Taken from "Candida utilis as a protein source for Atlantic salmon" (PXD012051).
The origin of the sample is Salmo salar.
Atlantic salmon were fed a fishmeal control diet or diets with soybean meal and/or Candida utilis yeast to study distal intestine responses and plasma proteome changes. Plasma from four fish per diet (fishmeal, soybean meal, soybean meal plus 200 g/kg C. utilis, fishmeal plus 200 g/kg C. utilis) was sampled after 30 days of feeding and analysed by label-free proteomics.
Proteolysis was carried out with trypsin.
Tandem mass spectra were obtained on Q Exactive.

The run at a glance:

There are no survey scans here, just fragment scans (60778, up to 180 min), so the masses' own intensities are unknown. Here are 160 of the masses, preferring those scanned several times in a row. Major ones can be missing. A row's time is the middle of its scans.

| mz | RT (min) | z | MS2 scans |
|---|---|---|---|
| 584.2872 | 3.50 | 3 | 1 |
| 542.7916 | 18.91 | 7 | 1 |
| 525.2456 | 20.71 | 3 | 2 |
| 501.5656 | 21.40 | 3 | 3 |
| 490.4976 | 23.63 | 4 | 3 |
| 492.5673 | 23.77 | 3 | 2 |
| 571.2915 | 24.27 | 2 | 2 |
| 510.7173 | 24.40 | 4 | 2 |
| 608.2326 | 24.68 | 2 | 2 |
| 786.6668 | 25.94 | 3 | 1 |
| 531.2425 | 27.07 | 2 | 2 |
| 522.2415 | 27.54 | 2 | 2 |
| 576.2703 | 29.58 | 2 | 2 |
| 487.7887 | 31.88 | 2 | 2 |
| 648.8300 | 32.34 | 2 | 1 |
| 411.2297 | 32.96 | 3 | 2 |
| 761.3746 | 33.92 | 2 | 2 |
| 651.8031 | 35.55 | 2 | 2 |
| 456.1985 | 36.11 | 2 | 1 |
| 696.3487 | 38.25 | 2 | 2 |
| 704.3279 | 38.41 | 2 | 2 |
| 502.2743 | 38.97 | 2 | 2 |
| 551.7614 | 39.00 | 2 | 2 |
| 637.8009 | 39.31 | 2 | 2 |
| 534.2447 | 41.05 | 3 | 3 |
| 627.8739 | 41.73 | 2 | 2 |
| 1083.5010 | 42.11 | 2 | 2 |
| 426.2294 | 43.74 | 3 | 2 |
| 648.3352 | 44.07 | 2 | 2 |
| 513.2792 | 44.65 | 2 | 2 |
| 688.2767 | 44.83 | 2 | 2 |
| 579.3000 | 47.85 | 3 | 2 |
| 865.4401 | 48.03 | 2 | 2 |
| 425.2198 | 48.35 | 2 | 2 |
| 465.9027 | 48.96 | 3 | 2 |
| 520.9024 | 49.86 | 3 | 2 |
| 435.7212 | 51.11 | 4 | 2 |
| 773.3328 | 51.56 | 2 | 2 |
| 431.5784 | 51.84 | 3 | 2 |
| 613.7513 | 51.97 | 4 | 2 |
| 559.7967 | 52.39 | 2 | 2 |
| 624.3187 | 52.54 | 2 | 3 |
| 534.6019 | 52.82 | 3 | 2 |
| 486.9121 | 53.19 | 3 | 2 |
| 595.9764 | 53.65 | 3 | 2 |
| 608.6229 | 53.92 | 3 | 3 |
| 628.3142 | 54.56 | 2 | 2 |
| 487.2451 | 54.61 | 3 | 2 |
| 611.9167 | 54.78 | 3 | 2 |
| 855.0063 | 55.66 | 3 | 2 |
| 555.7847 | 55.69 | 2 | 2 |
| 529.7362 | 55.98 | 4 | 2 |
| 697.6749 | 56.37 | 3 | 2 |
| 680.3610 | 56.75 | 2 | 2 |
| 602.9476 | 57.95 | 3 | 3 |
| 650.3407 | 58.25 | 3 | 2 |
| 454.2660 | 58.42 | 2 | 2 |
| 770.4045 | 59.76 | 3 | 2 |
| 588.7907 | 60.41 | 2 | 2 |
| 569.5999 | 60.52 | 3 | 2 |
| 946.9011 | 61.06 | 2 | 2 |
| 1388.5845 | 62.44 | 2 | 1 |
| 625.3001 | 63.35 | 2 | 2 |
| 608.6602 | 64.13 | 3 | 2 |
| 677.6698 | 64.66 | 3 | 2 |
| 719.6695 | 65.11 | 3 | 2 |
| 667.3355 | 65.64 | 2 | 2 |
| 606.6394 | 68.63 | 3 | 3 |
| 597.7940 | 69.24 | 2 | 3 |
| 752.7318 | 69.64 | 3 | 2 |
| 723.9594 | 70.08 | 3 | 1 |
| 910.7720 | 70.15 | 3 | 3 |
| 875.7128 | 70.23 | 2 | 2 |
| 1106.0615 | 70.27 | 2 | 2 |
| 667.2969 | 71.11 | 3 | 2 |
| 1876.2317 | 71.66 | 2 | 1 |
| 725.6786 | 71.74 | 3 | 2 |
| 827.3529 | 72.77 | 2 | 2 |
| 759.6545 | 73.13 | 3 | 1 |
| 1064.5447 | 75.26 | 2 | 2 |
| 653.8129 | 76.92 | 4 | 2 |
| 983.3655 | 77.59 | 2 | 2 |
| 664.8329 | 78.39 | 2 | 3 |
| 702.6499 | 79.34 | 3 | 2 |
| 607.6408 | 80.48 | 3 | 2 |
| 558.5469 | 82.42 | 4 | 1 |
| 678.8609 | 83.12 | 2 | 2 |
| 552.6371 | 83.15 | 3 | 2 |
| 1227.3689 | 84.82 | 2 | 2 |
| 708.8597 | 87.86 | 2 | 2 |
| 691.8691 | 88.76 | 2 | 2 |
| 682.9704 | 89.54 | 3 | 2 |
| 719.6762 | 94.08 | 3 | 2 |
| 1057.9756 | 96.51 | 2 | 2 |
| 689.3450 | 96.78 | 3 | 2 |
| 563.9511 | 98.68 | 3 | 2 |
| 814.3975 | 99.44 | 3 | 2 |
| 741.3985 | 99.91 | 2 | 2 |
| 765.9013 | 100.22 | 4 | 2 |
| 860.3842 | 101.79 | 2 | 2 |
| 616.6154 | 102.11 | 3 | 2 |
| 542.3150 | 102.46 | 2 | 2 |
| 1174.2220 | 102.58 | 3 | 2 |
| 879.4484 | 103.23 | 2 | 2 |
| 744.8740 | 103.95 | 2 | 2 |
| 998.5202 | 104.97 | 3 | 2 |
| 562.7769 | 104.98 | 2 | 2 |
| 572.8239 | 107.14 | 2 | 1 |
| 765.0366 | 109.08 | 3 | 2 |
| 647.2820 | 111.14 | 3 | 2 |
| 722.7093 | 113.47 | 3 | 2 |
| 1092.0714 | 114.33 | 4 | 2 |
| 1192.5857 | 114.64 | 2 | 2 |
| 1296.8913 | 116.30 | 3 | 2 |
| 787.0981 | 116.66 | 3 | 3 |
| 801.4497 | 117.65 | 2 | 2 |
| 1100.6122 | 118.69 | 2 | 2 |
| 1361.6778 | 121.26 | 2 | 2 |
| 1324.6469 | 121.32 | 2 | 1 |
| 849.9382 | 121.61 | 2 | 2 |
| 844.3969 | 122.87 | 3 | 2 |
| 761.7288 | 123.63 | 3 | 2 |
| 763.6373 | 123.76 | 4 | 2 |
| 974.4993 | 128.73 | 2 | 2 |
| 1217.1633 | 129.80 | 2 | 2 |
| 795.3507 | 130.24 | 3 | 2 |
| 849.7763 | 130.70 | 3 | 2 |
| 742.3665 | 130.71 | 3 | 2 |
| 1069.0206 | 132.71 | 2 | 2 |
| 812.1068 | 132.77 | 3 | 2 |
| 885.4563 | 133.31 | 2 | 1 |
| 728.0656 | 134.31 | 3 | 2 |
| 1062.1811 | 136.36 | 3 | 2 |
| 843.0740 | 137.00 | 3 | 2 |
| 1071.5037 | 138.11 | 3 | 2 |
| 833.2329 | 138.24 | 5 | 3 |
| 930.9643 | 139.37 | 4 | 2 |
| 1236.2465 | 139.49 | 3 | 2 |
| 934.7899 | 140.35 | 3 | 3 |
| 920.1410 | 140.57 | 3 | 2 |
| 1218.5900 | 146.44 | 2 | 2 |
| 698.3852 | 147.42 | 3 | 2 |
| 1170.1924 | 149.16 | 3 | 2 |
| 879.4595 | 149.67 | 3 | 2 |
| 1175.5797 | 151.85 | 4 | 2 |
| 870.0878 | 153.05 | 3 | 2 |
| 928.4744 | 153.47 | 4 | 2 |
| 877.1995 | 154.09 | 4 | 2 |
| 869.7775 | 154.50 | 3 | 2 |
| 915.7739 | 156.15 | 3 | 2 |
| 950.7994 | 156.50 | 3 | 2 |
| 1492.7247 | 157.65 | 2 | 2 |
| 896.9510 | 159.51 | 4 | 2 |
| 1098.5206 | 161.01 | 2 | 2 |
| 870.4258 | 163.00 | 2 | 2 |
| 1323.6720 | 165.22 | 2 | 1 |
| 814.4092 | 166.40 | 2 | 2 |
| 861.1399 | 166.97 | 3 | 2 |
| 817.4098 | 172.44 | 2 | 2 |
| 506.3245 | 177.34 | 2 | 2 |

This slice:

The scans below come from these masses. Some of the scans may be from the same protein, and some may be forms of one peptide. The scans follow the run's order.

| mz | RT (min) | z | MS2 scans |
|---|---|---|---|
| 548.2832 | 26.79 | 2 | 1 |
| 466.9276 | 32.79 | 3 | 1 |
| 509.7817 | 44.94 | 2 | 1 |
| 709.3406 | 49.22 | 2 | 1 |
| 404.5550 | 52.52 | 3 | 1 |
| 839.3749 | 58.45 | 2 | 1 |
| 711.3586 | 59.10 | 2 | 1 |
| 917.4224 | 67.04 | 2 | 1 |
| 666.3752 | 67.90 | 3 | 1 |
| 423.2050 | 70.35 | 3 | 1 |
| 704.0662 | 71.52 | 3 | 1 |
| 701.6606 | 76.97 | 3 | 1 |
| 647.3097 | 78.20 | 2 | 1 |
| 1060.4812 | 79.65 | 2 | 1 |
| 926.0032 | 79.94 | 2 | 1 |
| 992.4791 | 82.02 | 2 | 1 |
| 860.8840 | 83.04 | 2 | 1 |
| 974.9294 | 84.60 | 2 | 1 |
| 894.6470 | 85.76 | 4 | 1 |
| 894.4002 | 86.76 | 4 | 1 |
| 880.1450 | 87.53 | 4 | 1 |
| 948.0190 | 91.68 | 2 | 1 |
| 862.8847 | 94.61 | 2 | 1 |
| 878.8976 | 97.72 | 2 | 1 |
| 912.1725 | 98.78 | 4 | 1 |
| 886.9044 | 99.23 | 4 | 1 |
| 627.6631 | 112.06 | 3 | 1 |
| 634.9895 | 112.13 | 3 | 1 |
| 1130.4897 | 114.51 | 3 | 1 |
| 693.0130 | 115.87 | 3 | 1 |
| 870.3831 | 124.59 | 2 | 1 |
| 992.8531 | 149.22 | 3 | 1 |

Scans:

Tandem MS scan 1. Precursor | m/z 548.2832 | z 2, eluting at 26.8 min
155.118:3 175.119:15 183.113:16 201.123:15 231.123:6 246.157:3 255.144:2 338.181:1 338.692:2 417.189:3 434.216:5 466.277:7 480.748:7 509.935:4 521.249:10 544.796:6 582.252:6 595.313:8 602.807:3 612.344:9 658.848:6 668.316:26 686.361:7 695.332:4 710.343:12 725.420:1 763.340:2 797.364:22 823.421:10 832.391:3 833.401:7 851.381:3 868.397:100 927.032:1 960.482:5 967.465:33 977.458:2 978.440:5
Fragment assignments: 175.119: y1; 434.216: y3; 521.249: y4; 668.316: y5; 797.364: y6; 868.397: y7; 967.465: y8; 417.189: y3-NH3
Possible peptides: {"KVAEFSC[Carbamidomethyl]VR": "almost certain"}

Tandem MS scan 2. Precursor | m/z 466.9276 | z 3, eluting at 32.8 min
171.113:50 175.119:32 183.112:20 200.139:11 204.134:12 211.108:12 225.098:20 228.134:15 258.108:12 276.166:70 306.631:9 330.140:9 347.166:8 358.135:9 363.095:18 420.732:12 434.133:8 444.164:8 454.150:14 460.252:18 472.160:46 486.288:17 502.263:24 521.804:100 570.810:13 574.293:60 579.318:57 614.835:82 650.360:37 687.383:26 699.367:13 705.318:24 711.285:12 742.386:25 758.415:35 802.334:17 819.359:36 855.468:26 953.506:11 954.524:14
Fragment assignments: 175.119: y1; 276.166: y2; 502.263: y4; 486.288: y8 2+; 521.804: y9 2+; 579.318: y10 2+; 614.835: y11 2+; 650.360: y12 2+; 171.113: b2; 742.386: y6-NH3; 855.468: y7-NH3; 258.108: int. AAN[Deamidated]
Possible peptides: {"VAAN[Deamidated]AVITRPETR": "almost certain"}

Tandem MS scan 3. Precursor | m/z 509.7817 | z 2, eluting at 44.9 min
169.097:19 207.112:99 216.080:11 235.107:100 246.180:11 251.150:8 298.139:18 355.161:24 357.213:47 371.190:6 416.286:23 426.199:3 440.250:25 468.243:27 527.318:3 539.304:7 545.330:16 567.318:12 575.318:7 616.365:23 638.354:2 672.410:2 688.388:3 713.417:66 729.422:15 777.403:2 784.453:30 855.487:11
Fragment assignments: 246.180: y2; 416.286: y4; 545.330: y5; 616.365: y6; 713.417: y7; 357.213: y7 2+; 784.453: y8; 855.487: y9; 235.107: b2; 527.318: y5-H2O; 207.112: a2; 169.097: int. AP; 298.139: int. PAE; 355.161: int. PAEG; 371.190: int. AEGI; 468.243: int. PAEGI
Possible peptides: {"YAAPAEGIVK": "almost certain"}

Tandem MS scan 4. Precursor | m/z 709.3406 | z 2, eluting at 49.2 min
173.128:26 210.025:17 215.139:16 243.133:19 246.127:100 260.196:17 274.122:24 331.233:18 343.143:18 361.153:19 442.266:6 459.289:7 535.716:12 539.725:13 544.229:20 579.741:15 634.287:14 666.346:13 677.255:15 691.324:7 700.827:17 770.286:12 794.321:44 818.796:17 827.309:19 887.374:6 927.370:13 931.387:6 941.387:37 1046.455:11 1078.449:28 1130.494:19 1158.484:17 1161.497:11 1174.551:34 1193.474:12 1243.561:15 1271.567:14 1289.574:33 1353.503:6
Fragment assignments: 260.196: y2; 331.233: y3; 459.289: y4; 1174.551: y10; 1289.574: y11; 544.229: b9 2+; 1158.484: b10; 579.741: b10 2+; 1271.567: b11; 442.266: y4-NH3; 535.716: b9-NH3 2+; 1130.494: a10; 700.827: parent-NH3 2+
Possible peptides: {"KDGSFEC[Carbamidomethyl]IQAIK with a sodium ion in place of a proton (+21.982 Da) (unlocalised)": "highly likely"}

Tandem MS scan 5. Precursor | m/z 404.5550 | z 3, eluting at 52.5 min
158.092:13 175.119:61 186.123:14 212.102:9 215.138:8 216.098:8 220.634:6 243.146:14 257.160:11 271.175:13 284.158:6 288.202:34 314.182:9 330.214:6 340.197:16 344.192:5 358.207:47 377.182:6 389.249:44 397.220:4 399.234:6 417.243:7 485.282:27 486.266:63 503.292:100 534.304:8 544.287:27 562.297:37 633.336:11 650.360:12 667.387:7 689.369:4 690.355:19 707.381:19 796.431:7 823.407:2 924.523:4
Fragment assignments: 175.119: y1; 288.202: y2; 389.249: y3; 503.292: y4; 650.360: y5; 707.381: y6; 186.123: b2; 358.207: b4; 562.297: b6; 823.407: b8; 158.092: y1-NH3; 271.175: y2-NH3; 485.282: y4-H2O; 486.266: y4-NH3; 243.146: y4-H2O 2+; 633.336: y5-NH3; 689.369: y6-H2O; 690.355: y6-NH3; 340.197: b4-H2O; 544.287: b6-H2O; 330.214: a4; 534.304: a6; 215.138: int. TL; 216.098: int. NT; 377.182: int. GTAF
Possible peptides: {"KGTAFGFNTLR": "almost certain"}

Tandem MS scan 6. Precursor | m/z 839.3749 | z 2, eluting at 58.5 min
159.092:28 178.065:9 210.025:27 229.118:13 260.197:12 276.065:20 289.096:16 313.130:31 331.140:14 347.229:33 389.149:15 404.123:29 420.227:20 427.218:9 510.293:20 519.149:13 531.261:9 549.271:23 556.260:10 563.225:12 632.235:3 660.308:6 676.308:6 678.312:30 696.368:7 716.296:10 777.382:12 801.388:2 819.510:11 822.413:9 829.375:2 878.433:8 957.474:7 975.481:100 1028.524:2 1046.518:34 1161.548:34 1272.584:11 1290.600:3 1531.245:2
Fragment assignments: 260.197: y2; 420.227: y3; 549.271: y4; 678.312: y5; 777.382: y6; 878.433: y7; 975.481: y8; 1046.518: y9; 1161.548: y10; 229.118: b2; 389.149: b3; 632.235: b5; 531.261: y4-H2O; 660.308: y5-H2O; 957.474: y8-H2O; 1272.584: y11-NH3; 276.065: int. DC[Carbamidomethyl]; 289.096: int. C[Carbamidomethyl]Q; 404.123: int. DC[Carbamidomethyl]Q; 427.218: int. PTVE; 519.149: int. DC[Carbamidomethyl]QD; 556.260: int. PTVEE; 716.296: int. PTVEEC[Carbamidomethyl]
Possible peptides: {"IDC[Carbamidomethyl]QDAPTVEEC[Carbamidomethyl]IK": "almost certain"}

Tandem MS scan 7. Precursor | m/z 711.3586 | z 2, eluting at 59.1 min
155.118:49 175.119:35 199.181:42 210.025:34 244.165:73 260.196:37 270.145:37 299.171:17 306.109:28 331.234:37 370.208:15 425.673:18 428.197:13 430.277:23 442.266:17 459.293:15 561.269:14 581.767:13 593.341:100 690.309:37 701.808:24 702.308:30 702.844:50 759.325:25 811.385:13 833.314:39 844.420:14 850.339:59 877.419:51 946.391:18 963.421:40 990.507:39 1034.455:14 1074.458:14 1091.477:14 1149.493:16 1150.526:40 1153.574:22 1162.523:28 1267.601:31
Compared with scan 4, this peptide measures about 4.04 Da heavier. Recurring here: that scan's y2, y3 and y4. Moved by the same mass, divided by the ion's charge: scan 4's b10 to 1162.523, b10 2+ to 581.767.
Fragment assignments: 260.196: y2; 331.234: y3; 459.293: y4; 1267.601: y11; 155.118: b1; 270.145: b2; 561.269: b5; 690.309: b6; 850.339: b7; 425.673: b7 2+; 963.421: b8; 1091.477: b9; 1162.523: b10; 581.767: b10 2+; 442.266: y4-NH3; 844.420: y7-NH3; 990.507: y8-H2O; 833.314: b7-NH3; 946.391: b8-NH3; 1074.458: b9-NH3; 299.171: a3; 702.844: parent-NH3 2+
Possible peptides: {"[Delta:H(2)C(2)]-KDGSFEC[Carbamidomethyl]IQAIK": "highly likely"}

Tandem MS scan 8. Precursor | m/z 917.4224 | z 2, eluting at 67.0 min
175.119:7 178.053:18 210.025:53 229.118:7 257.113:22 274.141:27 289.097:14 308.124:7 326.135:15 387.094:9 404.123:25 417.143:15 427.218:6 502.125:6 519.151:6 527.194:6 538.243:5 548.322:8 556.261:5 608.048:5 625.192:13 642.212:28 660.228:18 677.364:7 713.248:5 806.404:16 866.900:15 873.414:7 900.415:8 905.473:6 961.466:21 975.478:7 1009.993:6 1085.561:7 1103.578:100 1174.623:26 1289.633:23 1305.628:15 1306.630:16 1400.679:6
Fragment assignments: 548.322: y4; 677.364: y5; 806.404: y6; 905.473: y7; 1103.578: y9; 1289.633: y11; 257.113: b2; 417.143: b3; 660.228: b5; 1085.561: y9-H2O; 1400.679: y12-NH3; 527.194: b4-H2O; 642.212: b5-H2O; 713.248: b6-H2O; 229.118: a2; 289.097: int. C[Carbamidomethyl]Q; 404.123: int. DC[Carbamidomethyl]Q; 427.218: int. PTVE; 519.151: int. DC[Carbamidomethyl]QD; 556.261: int. PTVEE
Possible peptides: {"[Formyl]-IDC[Carbamidomethyl]QDAPTVEEC[Carbamidomethyl]IKK": "highly likely"}

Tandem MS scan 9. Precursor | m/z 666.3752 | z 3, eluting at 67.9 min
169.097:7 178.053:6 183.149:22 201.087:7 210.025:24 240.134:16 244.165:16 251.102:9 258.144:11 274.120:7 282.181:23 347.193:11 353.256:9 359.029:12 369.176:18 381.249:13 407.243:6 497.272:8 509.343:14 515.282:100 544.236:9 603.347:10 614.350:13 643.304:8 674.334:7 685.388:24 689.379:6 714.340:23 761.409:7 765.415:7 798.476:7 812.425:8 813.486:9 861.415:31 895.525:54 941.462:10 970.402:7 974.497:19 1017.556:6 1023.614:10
Fragment assignments: 347.193: y3; 515.282: y5; 258.144: y5 2+; 614.350: y6; 685.388: y7; 798.476: y8; 895.525: y9; 1023.614: y10; 544.236: b6; 643.304: b7; 714.340: b8; 861.415: b9; 974.497: b10; 497.272: y5-H2O; 169.097: int. PA; 201.087: int. AE; 240.134: int. PAA; 282.181: int. PLA; 369.176: int. PAAE; 381.249: int. PLAV
Possible peptides: {"KDGAGDVAFIKPLAVPAAEK": "almost certain"}

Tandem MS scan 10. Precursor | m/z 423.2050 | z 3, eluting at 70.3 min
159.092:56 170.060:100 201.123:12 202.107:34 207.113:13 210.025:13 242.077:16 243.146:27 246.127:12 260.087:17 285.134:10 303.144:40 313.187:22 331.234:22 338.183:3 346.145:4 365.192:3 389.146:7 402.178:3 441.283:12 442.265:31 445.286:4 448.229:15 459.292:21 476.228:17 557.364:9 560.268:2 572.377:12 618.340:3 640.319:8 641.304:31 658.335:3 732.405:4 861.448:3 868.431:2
Fragment assignments: 331.234: y3; 459.292: y4; 572.377: y5; 732.405: y6; 861.448: y7; 260.087: b3; 441.283: y4-H2O; 442.265: y4-NH3; 242.077: b3-H2O; 389.146: b4-H2O; 313.187: int. IQA; 402.178: int. C[Carbamidomethyl]IQ
Possible peptides: {"DGSFEC[Carbamidomethyl]IQAIK": "almost certain"}

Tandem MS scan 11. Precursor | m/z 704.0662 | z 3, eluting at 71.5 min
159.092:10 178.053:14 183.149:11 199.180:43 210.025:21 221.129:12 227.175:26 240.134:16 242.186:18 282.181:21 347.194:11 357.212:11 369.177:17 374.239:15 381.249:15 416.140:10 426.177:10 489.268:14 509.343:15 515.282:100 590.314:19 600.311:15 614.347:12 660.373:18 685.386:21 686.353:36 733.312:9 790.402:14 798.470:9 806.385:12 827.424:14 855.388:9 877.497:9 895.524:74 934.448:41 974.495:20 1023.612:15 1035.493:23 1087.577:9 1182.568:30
Relative to scan 9, this peptide measures about 113.07 Da heavier. Recurring here: scan 9's y3, y5, y6, y7, y8, y9 and y10. Shifted by that mass: scan 9's b8 to 827.424 (b9 here), b9 to 974.495 (b10 here), b10 to 1087.577 (b11 here).
Fragment assignments: 347.194: y3; 515.282: y5; 614.347: y6; 685.386: y7; 798.470: y8; 895.524: y9; 1023.612: y10; 877.497: y18 2+; 242.186: b2; 357.212: b3; 827.424: b9; 974.495: b10; 1087.577: b11; 240.134: int. PAA; 282.181: int. PLA; 369.177: int. PAAE; 381.249: int. PLAV
Possible peptides: {"LKDGAGDVAFIKPLAVPAAEK": "almost certain"}

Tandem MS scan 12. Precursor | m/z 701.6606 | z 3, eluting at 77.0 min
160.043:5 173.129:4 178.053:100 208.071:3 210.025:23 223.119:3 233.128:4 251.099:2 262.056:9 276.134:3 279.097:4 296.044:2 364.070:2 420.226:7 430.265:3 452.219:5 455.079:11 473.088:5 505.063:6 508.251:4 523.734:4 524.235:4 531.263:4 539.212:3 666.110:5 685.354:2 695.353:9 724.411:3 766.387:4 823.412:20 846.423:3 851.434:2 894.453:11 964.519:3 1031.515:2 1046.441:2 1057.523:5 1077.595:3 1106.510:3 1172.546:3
Fragment assignments: 420.226: y3; 695.353: y5; 766.387: y6; 823.412: y7; 894.453: y8; 1057.523: y9; 1172.546: y10; 508.251: b4; 1046.441: b8; 523.734: b8 2+; 531.263: y4-NH3; 223.119: a2; 276.134: int. GAF; 539.212: int. PYYD; 524.235: b8 2+ iso1
Possible peptides: {"[Delta:H(2)C(2)]-SHKEPYYDYAGAFQC[Carbamidomethyl]LK": "more likely than not"}

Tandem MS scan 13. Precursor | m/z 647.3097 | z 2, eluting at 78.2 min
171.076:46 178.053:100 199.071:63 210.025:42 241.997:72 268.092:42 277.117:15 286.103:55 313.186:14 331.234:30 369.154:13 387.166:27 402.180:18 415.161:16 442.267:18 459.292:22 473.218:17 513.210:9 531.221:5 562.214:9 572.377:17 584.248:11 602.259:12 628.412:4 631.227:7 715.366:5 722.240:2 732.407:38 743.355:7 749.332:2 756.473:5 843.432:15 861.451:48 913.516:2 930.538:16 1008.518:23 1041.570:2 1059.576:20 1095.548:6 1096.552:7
Against scan 10, the neutral mass is about 26.01 Da heavier. Shared peaks include scan 10's y3, y4, y5, y6 and y7. Shifted by that mass: that scan's b3 to 286.103.
Fragment assignments: 331.234: y3; 459.292: y4; 572.377: y5; 732.407: y6; 861.451: y7; 1008.518: y8; 1095.548: y9; 199.071: b2; 286.103: b3; 562.214: b5; 722.240: b6; 442.267: y4-NH3; 843.432: y7-H2O; 268.092: b3-H2O; 415.161: b4-H2O; 171.076: a2; 277.117: int. FE; 313.186: int. IQA; 402.180: int. C[Carbamidomethyl]IQ; 473.218: int. C[Carbamidomethyl]IQA; 531.221: int. EC[Carbamidomethyl]IQ; 1096.552: y9 iso1
Possible peptides: {"[Delta:H(2)C(2)]-DGSFEC[Carbamidomethyl]IQAIK": "highly likely"}

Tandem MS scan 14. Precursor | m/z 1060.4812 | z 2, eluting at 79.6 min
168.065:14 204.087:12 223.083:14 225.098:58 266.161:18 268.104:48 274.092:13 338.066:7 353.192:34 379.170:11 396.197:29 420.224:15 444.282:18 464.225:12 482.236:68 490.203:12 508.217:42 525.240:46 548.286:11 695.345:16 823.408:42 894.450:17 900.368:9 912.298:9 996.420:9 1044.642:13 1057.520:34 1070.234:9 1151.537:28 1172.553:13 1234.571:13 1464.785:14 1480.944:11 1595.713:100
Fragment assignments: 420.224: y3; 548.286: y4; 695.345: y5; 823.408: y7; 894.450: y8; 1057.520: y9; 1172.553: y10; 1595.713: y13; 268.104: b2; 396.197: b3; 525.240: b4; 379.170: b3-NH3; 508.217: b4-NH3; 266.161: int. HK
Possible peptides: {"[Carbamyl]-SHKEPYYDYAGAFQC[Carbamidomethyl]LK": "highly likely"}

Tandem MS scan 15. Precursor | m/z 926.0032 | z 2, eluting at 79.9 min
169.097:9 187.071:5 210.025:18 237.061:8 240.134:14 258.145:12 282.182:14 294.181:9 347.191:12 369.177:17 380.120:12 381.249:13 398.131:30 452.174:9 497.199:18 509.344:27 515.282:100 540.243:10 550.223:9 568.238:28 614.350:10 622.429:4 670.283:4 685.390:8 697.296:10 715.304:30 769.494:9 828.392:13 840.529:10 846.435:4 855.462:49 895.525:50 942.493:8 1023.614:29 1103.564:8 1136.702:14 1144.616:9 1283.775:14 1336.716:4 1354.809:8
Fragment assignments: 347.191: y3; 515.282: y5; 614.350: y6; 685.390: y7; 895.525: y9; 1023.614: y10; 1136.702: y11; 1283.775: y12; 1354.809: y13; 398.131: b5; 497.199: b6; 568.238: b7; 715.304: b8; 828.392: b9; 1336.716: b14; 258.145: y2-H2O; 380.120: b5-H2O; 550.223: b7-H2O; 697.296: b8-H2O; 540.243: a7; 169.097: int. PA; 240.134: int. PAA; 282.182: int. PLA; 369.177: int. PAAE; 381.249: int. PLAV
Possible peptides: {"DGAGD[Dehydrated]VAFIKPLAVPAAEK": "about even", "D[Dehydrated]GAGDVAFIKPLAVPAAEK": "about even"}

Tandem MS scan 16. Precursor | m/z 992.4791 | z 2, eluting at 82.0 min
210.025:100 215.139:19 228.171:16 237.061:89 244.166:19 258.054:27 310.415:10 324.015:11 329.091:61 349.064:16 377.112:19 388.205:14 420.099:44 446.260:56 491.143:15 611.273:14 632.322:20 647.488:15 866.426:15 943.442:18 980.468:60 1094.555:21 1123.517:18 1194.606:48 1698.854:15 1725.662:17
Fragment assignments: 446.260: y4; 632.322: y6; 866.426: y8; 980.468: y9; 1194.606: y11; 228.171: b2; 388.205: b3; 377.112: int. C[Carbamidomethyl]DT
Possible peptides: {"VKC[Carbamidomethyl]DTWTINSFADGEIK": "highly likely"}

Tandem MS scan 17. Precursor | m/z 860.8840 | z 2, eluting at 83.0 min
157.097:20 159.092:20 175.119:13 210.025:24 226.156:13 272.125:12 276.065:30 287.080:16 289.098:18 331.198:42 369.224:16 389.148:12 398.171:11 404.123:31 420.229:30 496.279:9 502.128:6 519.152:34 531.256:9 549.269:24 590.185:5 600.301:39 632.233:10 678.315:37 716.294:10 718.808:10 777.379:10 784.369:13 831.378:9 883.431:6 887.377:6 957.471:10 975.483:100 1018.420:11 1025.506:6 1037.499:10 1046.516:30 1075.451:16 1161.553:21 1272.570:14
Against scan 6, the neutral mass is about 43.02 Da heavier. Recurring here: scan 6's y3, y4, y5, y6, y8, y9 and y10.
Fragment assignments: 420.229: y3; 549.269: y4; 678.315: y5; 777.379: y6; 975.483: y8; 1046.516: y9; 1161.553: y10; 157.097: b1; 272.125: b2; 531.256: y4-H2O; 957.471: y8-H2O; 1272.570: y11-NH3; 276.065: int. DC[Carbamidomethyl]; 289.098: int. C[Carbamidomethyl]Q; 404.123: int. DC[Carbamidomethyl]Q; 519.152: int. DC[Carbamidomethyl]QD; 716.294: int. PTVEEC[Carbamidomethyl]
Possible peptides: {"[Carbamyl]-IDC[Carbamidomethyl]QDAPTVEEC[Carbamidomethyl]IK": "highly likely"}

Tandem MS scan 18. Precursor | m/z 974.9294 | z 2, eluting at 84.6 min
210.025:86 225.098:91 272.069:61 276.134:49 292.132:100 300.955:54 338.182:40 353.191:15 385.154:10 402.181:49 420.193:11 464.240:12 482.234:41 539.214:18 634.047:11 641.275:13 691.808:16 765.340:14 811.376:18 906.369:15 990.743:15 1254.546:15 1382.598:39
Fragment assignments: 292.132: y2; 420.193: y3; 225.098: b2; 353.191: b3; 482.234: b4; 1254.546: b10; 1382.598: b12; 691.808: b12 2+; 765.340: b13 2+; 402.181: y3-H2O; 276.134: int. FQ; 539.214: int. PYYD
Possible peptides: {"SHKEPYYDYAGAFQC[Carbamidomethyl]L": "highly likely"}

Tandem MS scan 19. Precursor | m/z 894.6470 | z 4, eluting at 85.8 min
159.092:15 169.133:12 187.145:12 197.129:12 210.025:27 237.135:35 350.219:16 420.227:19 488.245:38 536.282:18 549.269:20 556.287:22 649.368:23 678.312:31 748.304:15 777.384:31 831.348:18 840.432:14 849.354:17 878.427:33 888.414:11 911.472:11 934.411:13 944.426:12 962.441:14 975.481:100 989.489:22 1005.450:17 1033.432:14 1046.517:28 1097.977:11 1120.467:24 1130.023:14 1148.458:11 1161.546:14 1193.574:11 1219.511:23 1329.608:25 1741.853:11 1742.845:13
Relative to scan 6, this peptide measures about 1897.82 Da heavier. Recurring here: that scan's y3, y4, y5, y6, y7, y8, y9 and y10.
Fragment assignments: 420.227: y3; 549.269: y4; 678.312: y5; 777.384: y6; 878.427: y7; 975.481: y8; 488.245: y8 2+; 1046.517: y9; 1161.546: y10; 1097.977: y19 2+; 1005.450: y26 3+; 748.304: b6; 849.354: b7; 962.441: b8; 831.348: b7-H2O; 944.426: b8-H2O; 159.092: W immonium
Possible peptides: {"GKC[Carbamidomethyl]DTWTINSFADGESKIDC[Carbamidomethyl]Q[Deamidated]DAPTVEEC[Carbamidomethyl]IK": "about even", "GKC[Carbamidomethyl]DTWTINSFADGESKIDC[Carbamidomethyl]QDAPTVEEC[Carbamidomethyl]IK selected as M+1": "less likely", "GKC[Carbamidomethyl]DTWTIN[Deamidated]SFADGESKIDC[Carbamidomethyl]QDAPTVEEC[Carbamidomethyl]IK": "less likely"}

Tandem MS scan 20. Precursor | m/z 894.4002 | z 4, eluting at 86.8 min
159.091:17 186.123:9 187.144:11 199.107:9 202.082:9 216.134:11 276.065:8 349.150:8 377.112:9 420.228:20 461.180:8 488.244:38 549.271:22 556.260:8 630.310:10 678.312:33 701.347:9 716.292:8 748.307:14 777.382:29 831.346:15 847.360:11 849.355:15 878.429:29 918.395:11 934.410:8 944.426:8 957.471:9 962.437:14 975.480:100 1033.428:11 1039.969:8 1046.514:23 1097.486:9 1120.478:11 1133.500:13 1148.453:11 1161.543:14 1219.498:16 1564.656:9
Compared with scan 6, the neutral mass is about 1896.84 Da heavier. Recurring here: scan 6's y3, y4, y5, y6, y7, y8, y9 and y10.
Fragment assignments: 420.228: y3; 549.271: y4; 678.312: y5; 777.382: y6; 878.429: y7; 975.480: y8; 488.244: y8 2+; 1046.514: y9; 1161.543: y10; 1564.656: y13; 1039.969: y18 2+; 1097.486: y19 2+; 186.123: b2; 461.180: b4; 748.307: b6; 849.355: b7; 962.437: b8; 957.471: y8-H2O; 831.346: b7-H2O; 944.426: b8-H2O; 199.107: int. PT; 202.082: int. NS; 216.134: int. SK; 276.065: int. C[Carbamidomethyl]D; 349.150: int. NSF; 377.112: int. C[Carbamidomethyl]DT; 556.260: int. PTVEE; 716.292: int. PTVEEC[Carbamidomethyl]; 159.091: W immonium
Possible peptides: {"GKC[Carbamidomethyl]DTWTINSFADGESKIDC[Carbamidomethyl]QDAPTVEEC[Carbamidomethyl]IK": "almost certain"}

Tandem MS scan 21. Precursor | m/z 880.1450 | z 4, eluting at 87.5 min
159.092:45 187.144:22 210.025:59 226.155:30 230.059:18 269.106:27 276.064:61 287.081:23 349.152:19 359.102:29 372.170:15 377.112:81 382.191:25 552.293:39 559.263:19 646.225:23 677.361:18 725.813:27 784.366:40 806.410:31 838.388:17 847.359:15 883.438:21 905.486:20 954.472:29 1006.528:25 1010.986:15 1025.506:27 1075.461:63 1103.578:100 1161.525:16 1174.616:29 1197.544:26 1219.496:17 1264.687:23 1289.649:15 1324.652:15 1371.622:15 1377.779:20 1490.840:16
Relative to scan 8, the neutral mass is about 1683.72 Da heavier. Recurring here: scan 8's y5, y6, y7, y9 and y11.
Fragment assignments: 677.361: y5; 806.410: y6; 905.486: y7; 1006.528: y8; 1103.578: y9; 552.293: y9 2+; 1174.616: y10; 1289.649: y11; 1010.986: y17 2+; 1161.525: y20 2+; 276.064: b2; 377.112: b3; 359.102: b3-H2O; 646.225: b5-H2O; 349.152: int. NSF; 159.092: W immonium
Possible peptides: {"C[Carbamidomethyl]DTWTINSFADGESKIDC[Carbamidomethyl]QDAPTVEEC[Carbamidomethyl]IKK": "highly likely"}

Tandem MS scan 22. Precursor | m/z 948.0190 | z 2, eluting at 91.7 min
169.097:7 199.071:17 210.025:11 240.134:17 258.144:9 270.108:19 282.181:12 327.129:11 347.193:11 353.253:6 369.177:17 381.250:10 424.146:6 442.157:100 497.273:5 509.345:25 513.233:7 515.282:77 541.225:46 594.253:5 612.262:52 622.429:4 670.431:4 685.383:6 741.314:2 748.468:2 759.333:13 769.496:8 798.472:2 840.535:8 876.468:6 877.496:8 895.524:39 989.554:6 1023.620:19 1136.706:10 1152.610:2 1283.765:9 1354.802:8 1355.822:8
Compared with scan 9, this peptide measures about 102.08 Da lighter. Shared peaks include scan 9's y3, y5, y7, y8, y9 and y10. Moved by the same mass: that scan's b6 to 442.157 (b5 here), b7 to 541.225 (b6 here), b8 to 612.262 (b7 here), b9 to 759.333 (b8 here).
Fragment assignments: 347.193: y3; 515.282: y5; 685.383: y7; 798.472: y8; 895.524: y9; 1023.620: y10; 1136.706: y11; 1283.765: y12; 1354.802: y13; 877.496: y18 2+; 199.071: b2; 270.108: b3; 327.129: b4; 442.157: b5; 541.225: b6; 612.262: b7; 759.333: b8; 258.144: y2-H2O; 497.273: y5-H2O; 424.146: b5-H2O; 594.253: b7-H2O; 741.314: b8-H2O; 513.233: a6; 169.097: int. PA; 240.134: int. PAA; 282.181: int. PLA; 369.177: int. PAAE; 381.250: int. PLAV
Possible peptides: {"[Delta:H(2)C(2)]-DGAGDVAFIKPLAVPAAEK": "highly likely"}

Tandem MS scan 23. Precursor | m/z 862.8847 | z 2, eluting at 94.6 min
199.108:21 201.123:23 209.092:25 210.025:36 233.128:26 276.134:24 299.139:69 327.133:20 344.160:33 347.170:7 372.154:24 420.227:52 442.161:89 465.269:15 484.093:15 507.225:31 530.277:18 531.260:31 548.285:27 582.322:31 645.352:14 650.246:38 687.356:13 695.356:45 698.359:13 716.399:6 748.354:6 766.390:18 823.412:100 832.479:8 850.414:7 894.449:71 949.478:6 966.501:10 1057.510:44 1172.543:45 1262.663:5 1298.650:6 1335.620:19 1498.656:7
Compared with scan 14, this peptide measures about 395.19 Da lighter. The peaks in common include scan 14's y3, y4, y5, y7, y8, y9 and y10.
Fragment assignments: 420.227: y3; 548.285: y4; 695.356: y5; 766.390: y6; 823.412: y7; 894.449: y8; 1057.510: y9; 1172.543: y10; 1498.656: y12; 530.277: y4-H2O; 531.260: y4-NH3; 209.092: b2-H2O; 372.154: b3-H2O; 650.246: b5-H2O; 199.108: a2; 276.134: int. FQ; 299.139: int. YY-CO; 327.133: int. YY; 347.170: int. AFQ; 442.161: int. YYD
Possible peptides: {"EPYYDYAGAFQC[Carbamidomethyl]LK": "almost certain"}

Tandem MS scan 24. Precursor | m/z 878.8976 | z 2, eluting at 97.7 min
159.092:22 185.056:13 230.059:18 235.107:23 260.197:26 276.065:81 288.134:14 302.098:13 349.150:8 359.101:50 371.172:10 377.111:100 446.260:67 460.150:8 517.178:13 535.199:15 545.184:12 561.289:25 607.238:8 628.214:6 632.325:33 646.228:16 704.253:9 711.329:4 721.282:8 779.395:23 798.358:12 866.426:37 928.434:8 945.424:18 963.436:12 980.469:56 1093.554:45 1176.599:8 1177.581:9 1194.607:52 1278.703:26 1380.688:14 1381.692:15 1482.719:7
Against scan 16, the neutral mass is about 227.16 Da lighter. The peaks in common include scan 16's y4, y6, y8, y9 and y11.
Fragment assignments: 260.197: y2; 446.260: y4; 561.289: y5; 632.325: y6; 779.395: y7; 866.426: y8; 980.469: y9; 1093.554: y10; 1194.607: y11; 1380.688: y12; 276.065: b2; 377.111: b3; 963.436: y9-NH3; 1176.599: y11-H2O; 1177.581: y11-NH3; 359.101: b3-H2O; 545.184: b4-H2O; 646.228: b5-H2O; 235.107: int. SF; 288.134: int. TW; 302.098: int. DGE; 349.150: int. NSF; 159.092: W immonium; 1381.692: y12 iso1
Possible peptides: {"C[Carbamidomethyl]DTWTINSFADGEIK": "almost certain"}

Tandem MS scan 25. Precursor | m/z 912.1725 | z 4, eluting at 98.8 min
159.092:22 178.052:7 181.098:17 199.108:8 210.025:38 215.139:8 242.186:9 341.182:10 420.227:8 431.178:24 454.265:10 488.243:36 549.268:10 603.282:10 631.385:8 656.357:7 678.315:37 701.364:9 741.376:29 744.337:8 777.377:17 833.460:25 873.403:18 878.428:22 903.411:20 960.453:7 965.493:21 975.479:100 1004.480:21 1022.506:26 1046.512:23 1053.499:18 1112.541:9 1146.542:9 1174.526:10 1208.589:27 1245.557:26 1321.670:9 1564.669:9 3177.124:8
Fragment assignments: 420.227: y3; 549.268: y4; 678.315: y5; 777.377: y6; 878.428: y7; 975.479: y8; 488.243: y8 2+; 1046.512: y9; 960.453: y16 2+; 1053.499: y18 2+; 1004.480: b8; 603.282: b10 2+; 242.186: y2-H2O; 873.403: b7-H2O; 181.098: int. PT-H2O; 199.108: int. PT; 215.139: int. TI; 159.092: W immonium
Possible peptides: {"VKC[Carbamidomethyl]DTWTINSFADGEIKIDC[Carbamidomethyl]Q[Deamidated]DAPTVEEC[Carbamidomethyl]IK selected as M+2": "about even", "VKC[Carbamidomethyl]DTWTINSFADGEIKIDC[Carbamidomethyl]QDAPTVEEC[Carbamidomethyl]IK selected as M+3": "less likely", "VKC[Carbamidomethyl]DTWTIN[Deamidated]SFADGEIKIDC[Carbamidomethyl]QDAPTVEEC[Carbamidomethyl]IK selected as M+2": "less likely"}

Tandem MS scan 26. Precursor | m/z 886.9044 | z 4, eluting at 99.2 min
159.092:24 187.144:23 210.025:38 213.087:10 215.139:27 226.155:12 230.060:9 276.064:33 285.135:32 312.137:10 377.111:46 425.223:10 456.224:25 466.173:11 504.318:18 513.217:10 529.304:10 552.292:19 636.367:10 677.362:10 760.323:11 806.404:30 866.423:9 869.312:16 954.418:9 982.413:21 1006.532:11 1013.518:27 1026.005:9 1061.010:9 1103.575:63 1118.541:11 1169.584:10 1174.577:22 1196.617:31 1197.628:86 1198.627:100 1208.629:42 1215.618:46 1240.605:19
Fragment assignments: 677.362: y5; 806.404: y6; 1006.532: y8; 1103.575: y9; 552.292: y9 2+; 276.064: b2; 377.111: b3; 159.092: W immonium
Possible peptides: {"C[Carbamidomethyl]DTWTIN[Deamidated]SFADGEIKIDC[Carbamidomethyl]QDAPTVEEC[Carbamidomethyl]IKK": "less likely", "C[Carbamidomethyl]DTWTINSFADGEIKIDC[Carbamidomethyl]QDAPTVEEC[Carbamidomethyl]IKK selected as M+1": "less likely"}

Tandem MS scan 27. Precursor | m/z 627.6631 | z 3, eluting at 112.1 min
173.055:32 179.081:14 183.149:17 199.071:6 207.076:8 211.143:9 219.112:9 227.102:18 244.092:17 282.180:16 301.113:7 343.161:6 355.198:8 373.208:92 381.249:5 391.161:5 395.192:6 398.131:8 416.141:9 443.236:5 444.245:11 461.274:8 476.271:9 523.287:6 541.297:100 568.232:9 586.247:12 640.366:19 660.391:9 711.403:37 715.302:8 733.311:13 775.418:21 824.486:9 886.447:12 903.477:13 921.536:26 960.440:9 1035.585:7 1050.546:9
Fragment assignments: 373.208: y3; 444.245: y4; 541.297: y5; 640.366: y6; 711.403: y7; 824.486: y8; 921.536: y9; 461.274: y9 2+; 1035.585: y10; 173.055: b2; 244.092: b3; 301.113: b4; 416.141: b5; 586.247: b7; 733.311: b8; 960.440: b10; 355.198: y3-H2O; 523.287: y5-H2O; 398.131: b5-H2O; 568.232: b7-H2O; 715.302: b8-H2O; 183.149: int. PL-CO; 211.143: int. PL; 219.112: int. AF; 227.102: int. PE; 282.180: int. PLA; 343.161: int. AGDV; 381.249: int. PLAV; 395.192: int. PAPE
Possible peptides: {"DGAGDVAFINPLAVPAPEK": "almost certain"}

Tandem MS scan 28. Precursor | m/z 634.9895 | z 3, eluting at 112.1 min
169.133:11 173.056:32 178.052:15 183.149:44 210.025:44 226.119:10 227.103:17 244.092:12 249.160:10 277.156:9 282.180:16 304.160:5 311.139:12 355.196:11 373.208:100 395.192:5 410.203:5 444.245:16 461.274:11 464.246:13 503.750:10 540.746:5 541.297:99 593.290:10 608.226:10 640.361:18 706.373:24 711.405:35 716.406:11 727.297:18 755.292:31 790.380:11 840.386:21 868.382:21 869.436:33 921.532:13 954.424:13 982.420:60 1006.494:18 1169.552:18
Compared with scan 27, this peptide measures about 21.98 Da heavier. Recurring here: scan 27's b3, y3, y4, y5, y6, y7, y9 and y9 2+. Moved by the same mass: scan 27's b7 to 608.226, b8 to 755.292, b10 to 982.420.
Fragment assignments: 373.208: y3; 444.245: y4; 541.297: y5; 640.361: y6; 711.405: y7; 921.532: y9; 461.274: y9 2+; 173.056: b2; 244.092: b3; 608.226: b7; 755.292: b8; 868.382: b9; 982.420: b10; 355.196: y3-H2O; 727.297: a8; 840.386: a9; 954.424: a10; 227.103: int. PE; 282.180: int. PLA; 395.192: int. PAPE
Possible peptides: {"DGAGDVAFINPLAVPAPEK with a sodium ion in place of a proton (+21.982 Da); the site is not settled": "highly likely"}

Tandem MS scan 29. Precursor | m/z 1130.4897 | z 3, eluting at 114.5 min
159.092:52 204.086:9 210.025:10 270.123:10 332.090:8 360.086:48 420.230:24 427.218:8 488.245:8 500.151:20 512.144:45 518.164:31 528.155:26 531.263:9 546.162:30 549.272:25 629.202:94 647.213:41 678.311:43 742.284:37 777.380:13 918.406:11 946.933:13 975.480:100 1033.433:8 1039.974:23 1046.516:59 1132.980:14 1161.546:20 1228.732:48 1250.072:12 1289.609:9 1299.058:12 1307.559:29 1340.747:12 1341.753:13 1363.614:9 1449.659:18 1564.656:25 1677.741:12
Compared with scan 21, the neutral mass is about 128.10 Da lighter. Moved by the same mass, divided by the ion's charge: that scan's y6 to 678.311 (y5 here), y7 to 777.380 (y6 here), y9 to 975.480 (y8 here), y9 2+ to 488.245 (y8 2+ here), y10 to 1046.516 (y9 here).
Fragment assignments: 420.230: y3; 549.272: y4; 678.311: y5; 777.380: y6; 975.480: y8; 488.245: y8 2+; 1046.516: y9; 1161.546: y10; 1289.609: y11; 1564.656: y13; 1677.741: y14; 946.933: y16 2+; 1039.974: y18 2+; 1250.072: y22 2+; 1363.614: y24 2+; 531.263: y4-H2O; 427.218: int. PTVE; 159.092: W immonium
Possible peptides: {"C[Carbamidomethyl]DTWTINSFADGESKIDC[Carbamidomethyl]QDAPTVEEC[Carbamidomethyl]IK": "almost certain"}

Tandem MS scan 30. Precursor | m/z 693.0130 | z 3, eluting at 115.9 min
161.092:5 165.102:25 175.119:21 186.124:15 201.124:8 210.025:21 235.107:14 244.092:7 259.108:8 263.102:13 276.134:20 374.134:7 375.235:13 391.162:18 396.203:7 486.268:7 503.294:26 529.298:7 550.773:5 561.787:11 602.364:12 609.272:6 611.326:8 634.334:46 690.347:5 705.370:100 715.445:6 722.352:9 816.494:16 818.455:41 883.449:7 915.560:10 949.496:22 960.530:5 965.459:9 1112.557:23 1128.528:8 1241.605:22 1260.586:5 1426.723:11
Fragment assignments: 175.119: y1; 375.235: y3; 503.294: y4; 634.334: y5; 705.370: y6; 818.455: y7; 949.496: y8; 1112.557: y9; 1241.605: y10; 1426.723: y12; 276.134: b2; 391.162: b3; 1128.528: b9; 722.352: b12 2+; 486.268: y4-NH3; 259.108: b2-NH3; 374.134: b3-NH3; 186.124: int. GK; 201.124: int. SL; 235.107: int. DF-CO; 244.092: int. QD; 263.102: int. DF
Possible peptides: {"FQDFLGKEYMIAMQSLR": "almost certain"}

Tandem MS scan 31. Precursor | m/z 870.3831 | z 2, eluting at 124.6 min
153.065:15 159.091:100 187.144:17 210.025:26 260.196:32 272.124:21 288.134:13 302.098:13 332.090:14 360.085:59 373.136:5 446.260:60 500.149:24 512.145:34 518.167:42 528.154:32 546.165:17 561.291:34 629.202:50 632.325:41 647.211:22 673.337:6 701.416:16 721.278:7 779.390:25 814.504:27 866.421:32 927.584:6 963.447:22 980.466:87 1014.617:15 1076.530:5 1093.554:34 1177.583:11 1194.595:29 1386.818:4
Relative to scan 24, the neutral mass is about 17.03 Da lighter. Shared peaks include that scan's y4, y5, y6, y7, y8, y9, y10 and y11. Moved by the same mass: that scan's b3 to 360.085.
Fragment assignments: 260.196: y2; 446.260: y4; 561.291: y5; 632.325: y6; 779.390: y7; 866.421: y8; 980.466: y9; 1093.554: y10; 1194.595: y11; 360.085: b3; 546.165: b4; 647.211: b5; 963.447: y9-NH3; 1076.530: y10-NH3; 1177.583: y11-NH3; 528.154: b4-H2O; 629.202: b5-H2O; 332.090: a3; 518.167: a4; 288.134: int. TW; 302.098: int. DGE; 373.136: int. ADGE; 159.091: W immonium
Possible peptides: {"C[Pyro-carbamidomethyl]DTWTINSFADGEIK": "more likely than not"}

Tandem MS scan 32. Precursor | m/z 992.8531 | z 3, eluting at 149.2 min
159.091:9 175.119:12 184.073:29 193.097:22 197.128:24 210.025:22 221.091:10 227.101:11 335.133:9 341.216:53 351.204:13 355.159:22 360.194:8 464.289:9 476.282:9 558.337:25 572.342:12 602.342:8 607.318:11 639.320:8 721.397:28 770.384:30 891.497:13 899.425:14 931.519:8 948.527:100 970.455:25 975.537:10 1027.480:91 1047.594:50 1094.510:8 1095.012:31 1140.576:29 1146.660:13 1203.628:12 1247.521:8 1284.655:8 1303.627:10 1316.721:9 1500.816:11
Fragment assignments: 175.119: y1; 476.282: y4; 607.318: y5; 770.384: y6; 899.425: y7; 970.455: y8; 1027.480: y9; 1140.576: y10; 1303.627: y11; 975.537: b17 2+; 341.216: int. LVQ
Possible peptides: {"TQKLVQLPTTTDSFLYLGAEYMSTIR": "highly likely"}

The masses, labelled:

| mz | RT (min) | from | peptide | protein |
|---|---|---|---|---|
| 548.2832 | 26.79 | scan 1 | KVAEFSC[Carbamidomethyl]VR | tf1 (or a close relative) |
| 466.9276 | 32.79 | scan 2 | VAAN[Deamidated]AVITRPETR | a variant or close relative of tf1 |
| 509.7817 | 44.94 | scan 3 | YAAPAEGIVK | tf1 (or a close relative) |
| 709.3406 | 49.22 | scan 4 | KDGSFEC[Carbamidomethyl]IQAIK and a sodium ion in place of a proton (+21.982 Da), position not fixed by the fragments | tf1 (or a close relative) |
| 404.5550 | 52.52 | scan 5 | KGTAFGFNTLR | a variant or close relative of tf1 |
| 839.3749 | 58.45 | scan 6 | IDC[Carbamidomethyl]QDAPTVEEC[Carbamidomethyl]IK | a variant or close relative of tf1 |
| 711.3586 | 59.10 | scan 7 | [Delta:H(2)C(2)]-KDGSFEC[Carbamidomethyl]IQAIK | tf1 (or a close relative) |
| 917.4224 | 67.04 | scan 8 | [Formyl]-IDC[Carbamidomethyl]QDAPTVEEC[Carbamidomethyl]IKK | a variant or close relative of tf1 |
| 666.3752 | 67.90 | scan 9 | KDGAGDVAFIKPLAVPAAEK | tf1 (or a close relative) |
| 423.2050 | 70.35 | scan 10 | DGSFEC[Carbamidomethyl]IQAIK | tf1 (or a close relative) |
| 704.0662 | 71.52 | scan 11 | LKDGAGDVAFIKPLAVPAAEK | tf1 (or a close relative) |
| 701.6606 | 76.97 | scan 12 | [Delta:H(2)C(2)]-SHKEPYYDYAGAFQC[Carbamidomethyl]LK (uncertain) | tf1 (or a close relative), if the peptide is right |
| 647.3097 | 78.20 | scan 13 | [Delta:H(2)C(2)]-DGSFEC[Carbamidomethyl]IQAIK | tf1 (or a close relative) |
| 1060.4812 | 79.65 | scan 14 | [Carbamyl]-SHKEPYYDYAGAFQC[Carbamidomethyl]LK | tf1 (or a close relative) |
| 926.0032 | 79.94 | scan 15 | DGAGD[Dehydrated]VAFIKPLAVPAAEK (site uncertain) | tf1 (or a close relative) |
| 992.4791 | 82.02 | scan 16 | VKC[Carbamidomethyl]DTWTINSFADGEIK | a variant or close relative of tf1 |
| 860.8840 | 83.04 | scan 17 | [Carbamyl]-IDC[Carbamidomethyl]QDAPTVEEC[Carbamidomethyl]IK | a variant or close relative of tf1 |
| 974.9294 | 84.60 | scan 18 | SHKEPYYDYAGAFQC[Carbamidomethyl]L | tf1 (or a close relative) |
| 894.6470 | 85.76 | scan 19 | GKC[Carbamidomethyl]DTWTINSFADGESKIDC[Carbamidomethyl]Q[Deamidated]DAPTVEEC[Carbamidomethyl]IK (uncertain) | a variant or close relative of tf1, if the peptide is right |
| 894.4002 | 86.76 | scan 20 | GKC[Carbamidomethyl]DTWTINSFADGESKIDC[Carbamidomethyl]QDAPTVEEC[Carbamidomethyl]IK | a variant or close relative of tf1 |
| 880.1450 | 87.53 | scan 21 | C[Carbamidomethyl]DTWTINSFADGESKIDC[Carbamidomethyl]QDAPTVEEC[Carbamidomethyl]IKK | a variant or close relative of tf1 |
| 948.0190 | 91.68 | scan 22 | [Delta:H(2)C(2)]-DGAGDVAFIKPLAVPAAEK | tf1 (or a close relative) |
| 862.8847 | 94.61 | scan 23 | EPYYDYAGAFQC[Carbamidomethyl]LK | tf1 (or a close relative) |
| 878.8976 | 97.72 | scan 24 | C[Carbamidomethyl]DTWTINSFADGEIK | a variant or close relative of tf1 |
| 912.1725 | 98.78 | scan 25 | VKC[Carbamidomethyl]DTWTINSFADGEIKIDC[Carbamidomethyl]Q[Deamidated]DAPTVEEC[Carbamidomethyl]IK selected as M+2 (uncertain) | a variant or close relative of tf1 |
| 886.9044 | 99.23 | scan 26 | C[Carbamidomethyl]DTWTIN[Deamidated]SFADGEIKIDC[Carbamidomethyl]QDAPTVEEC[Carbamidomethyl]IKK (only a guess) | a variant or close relative of tf1, if the peptide is right |
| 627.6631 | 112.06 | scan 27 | DGAGDVAFINPLAVPAPEK | a variant or close relative of tf1 |
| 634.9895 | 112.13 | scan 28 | DGAGDVAFINPLAVPAPEK, carrying a sodium ion in place of a proton (+21.982 Da) at an undetermined site | a variant or close relative of tf1 |
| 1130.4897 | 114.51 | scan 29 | C[Carbamidomethyl]DTWTINSFADGESKIDC[Carbamidomethyl]QDAPTVEEC[Carbamidomethyl]IK | a variant or close relative of tf1 |
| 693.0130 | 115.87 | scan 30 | FQDFLGKEYMIAMQSLR | a variant or close relative of tf1 |
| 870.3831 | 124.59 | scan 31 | C[Pyro-carbamidomethyl]DTWTINSFADGEIK (uncertain) | a variant or close relative of tf1, if the peptide is right |
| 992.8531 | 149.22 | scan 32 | TQKLVQLPTTTDSFLYLGAEYMSTIR | a variant or close relative of tf1 |

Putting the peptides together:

- Scans 1, 2, 3, 4, 5, 6, 7, 8, 9, 10, 11, 13, 14, 15, 16, 17, 18, 20, 21, 22, 23, 24, 25, 27, 28, 29, 30 and 32: 23 peptides of Serotransferrin-1 (tf1, P80426) or of its close relatives. Scans 12, 19, 26 and 31 may belong here too.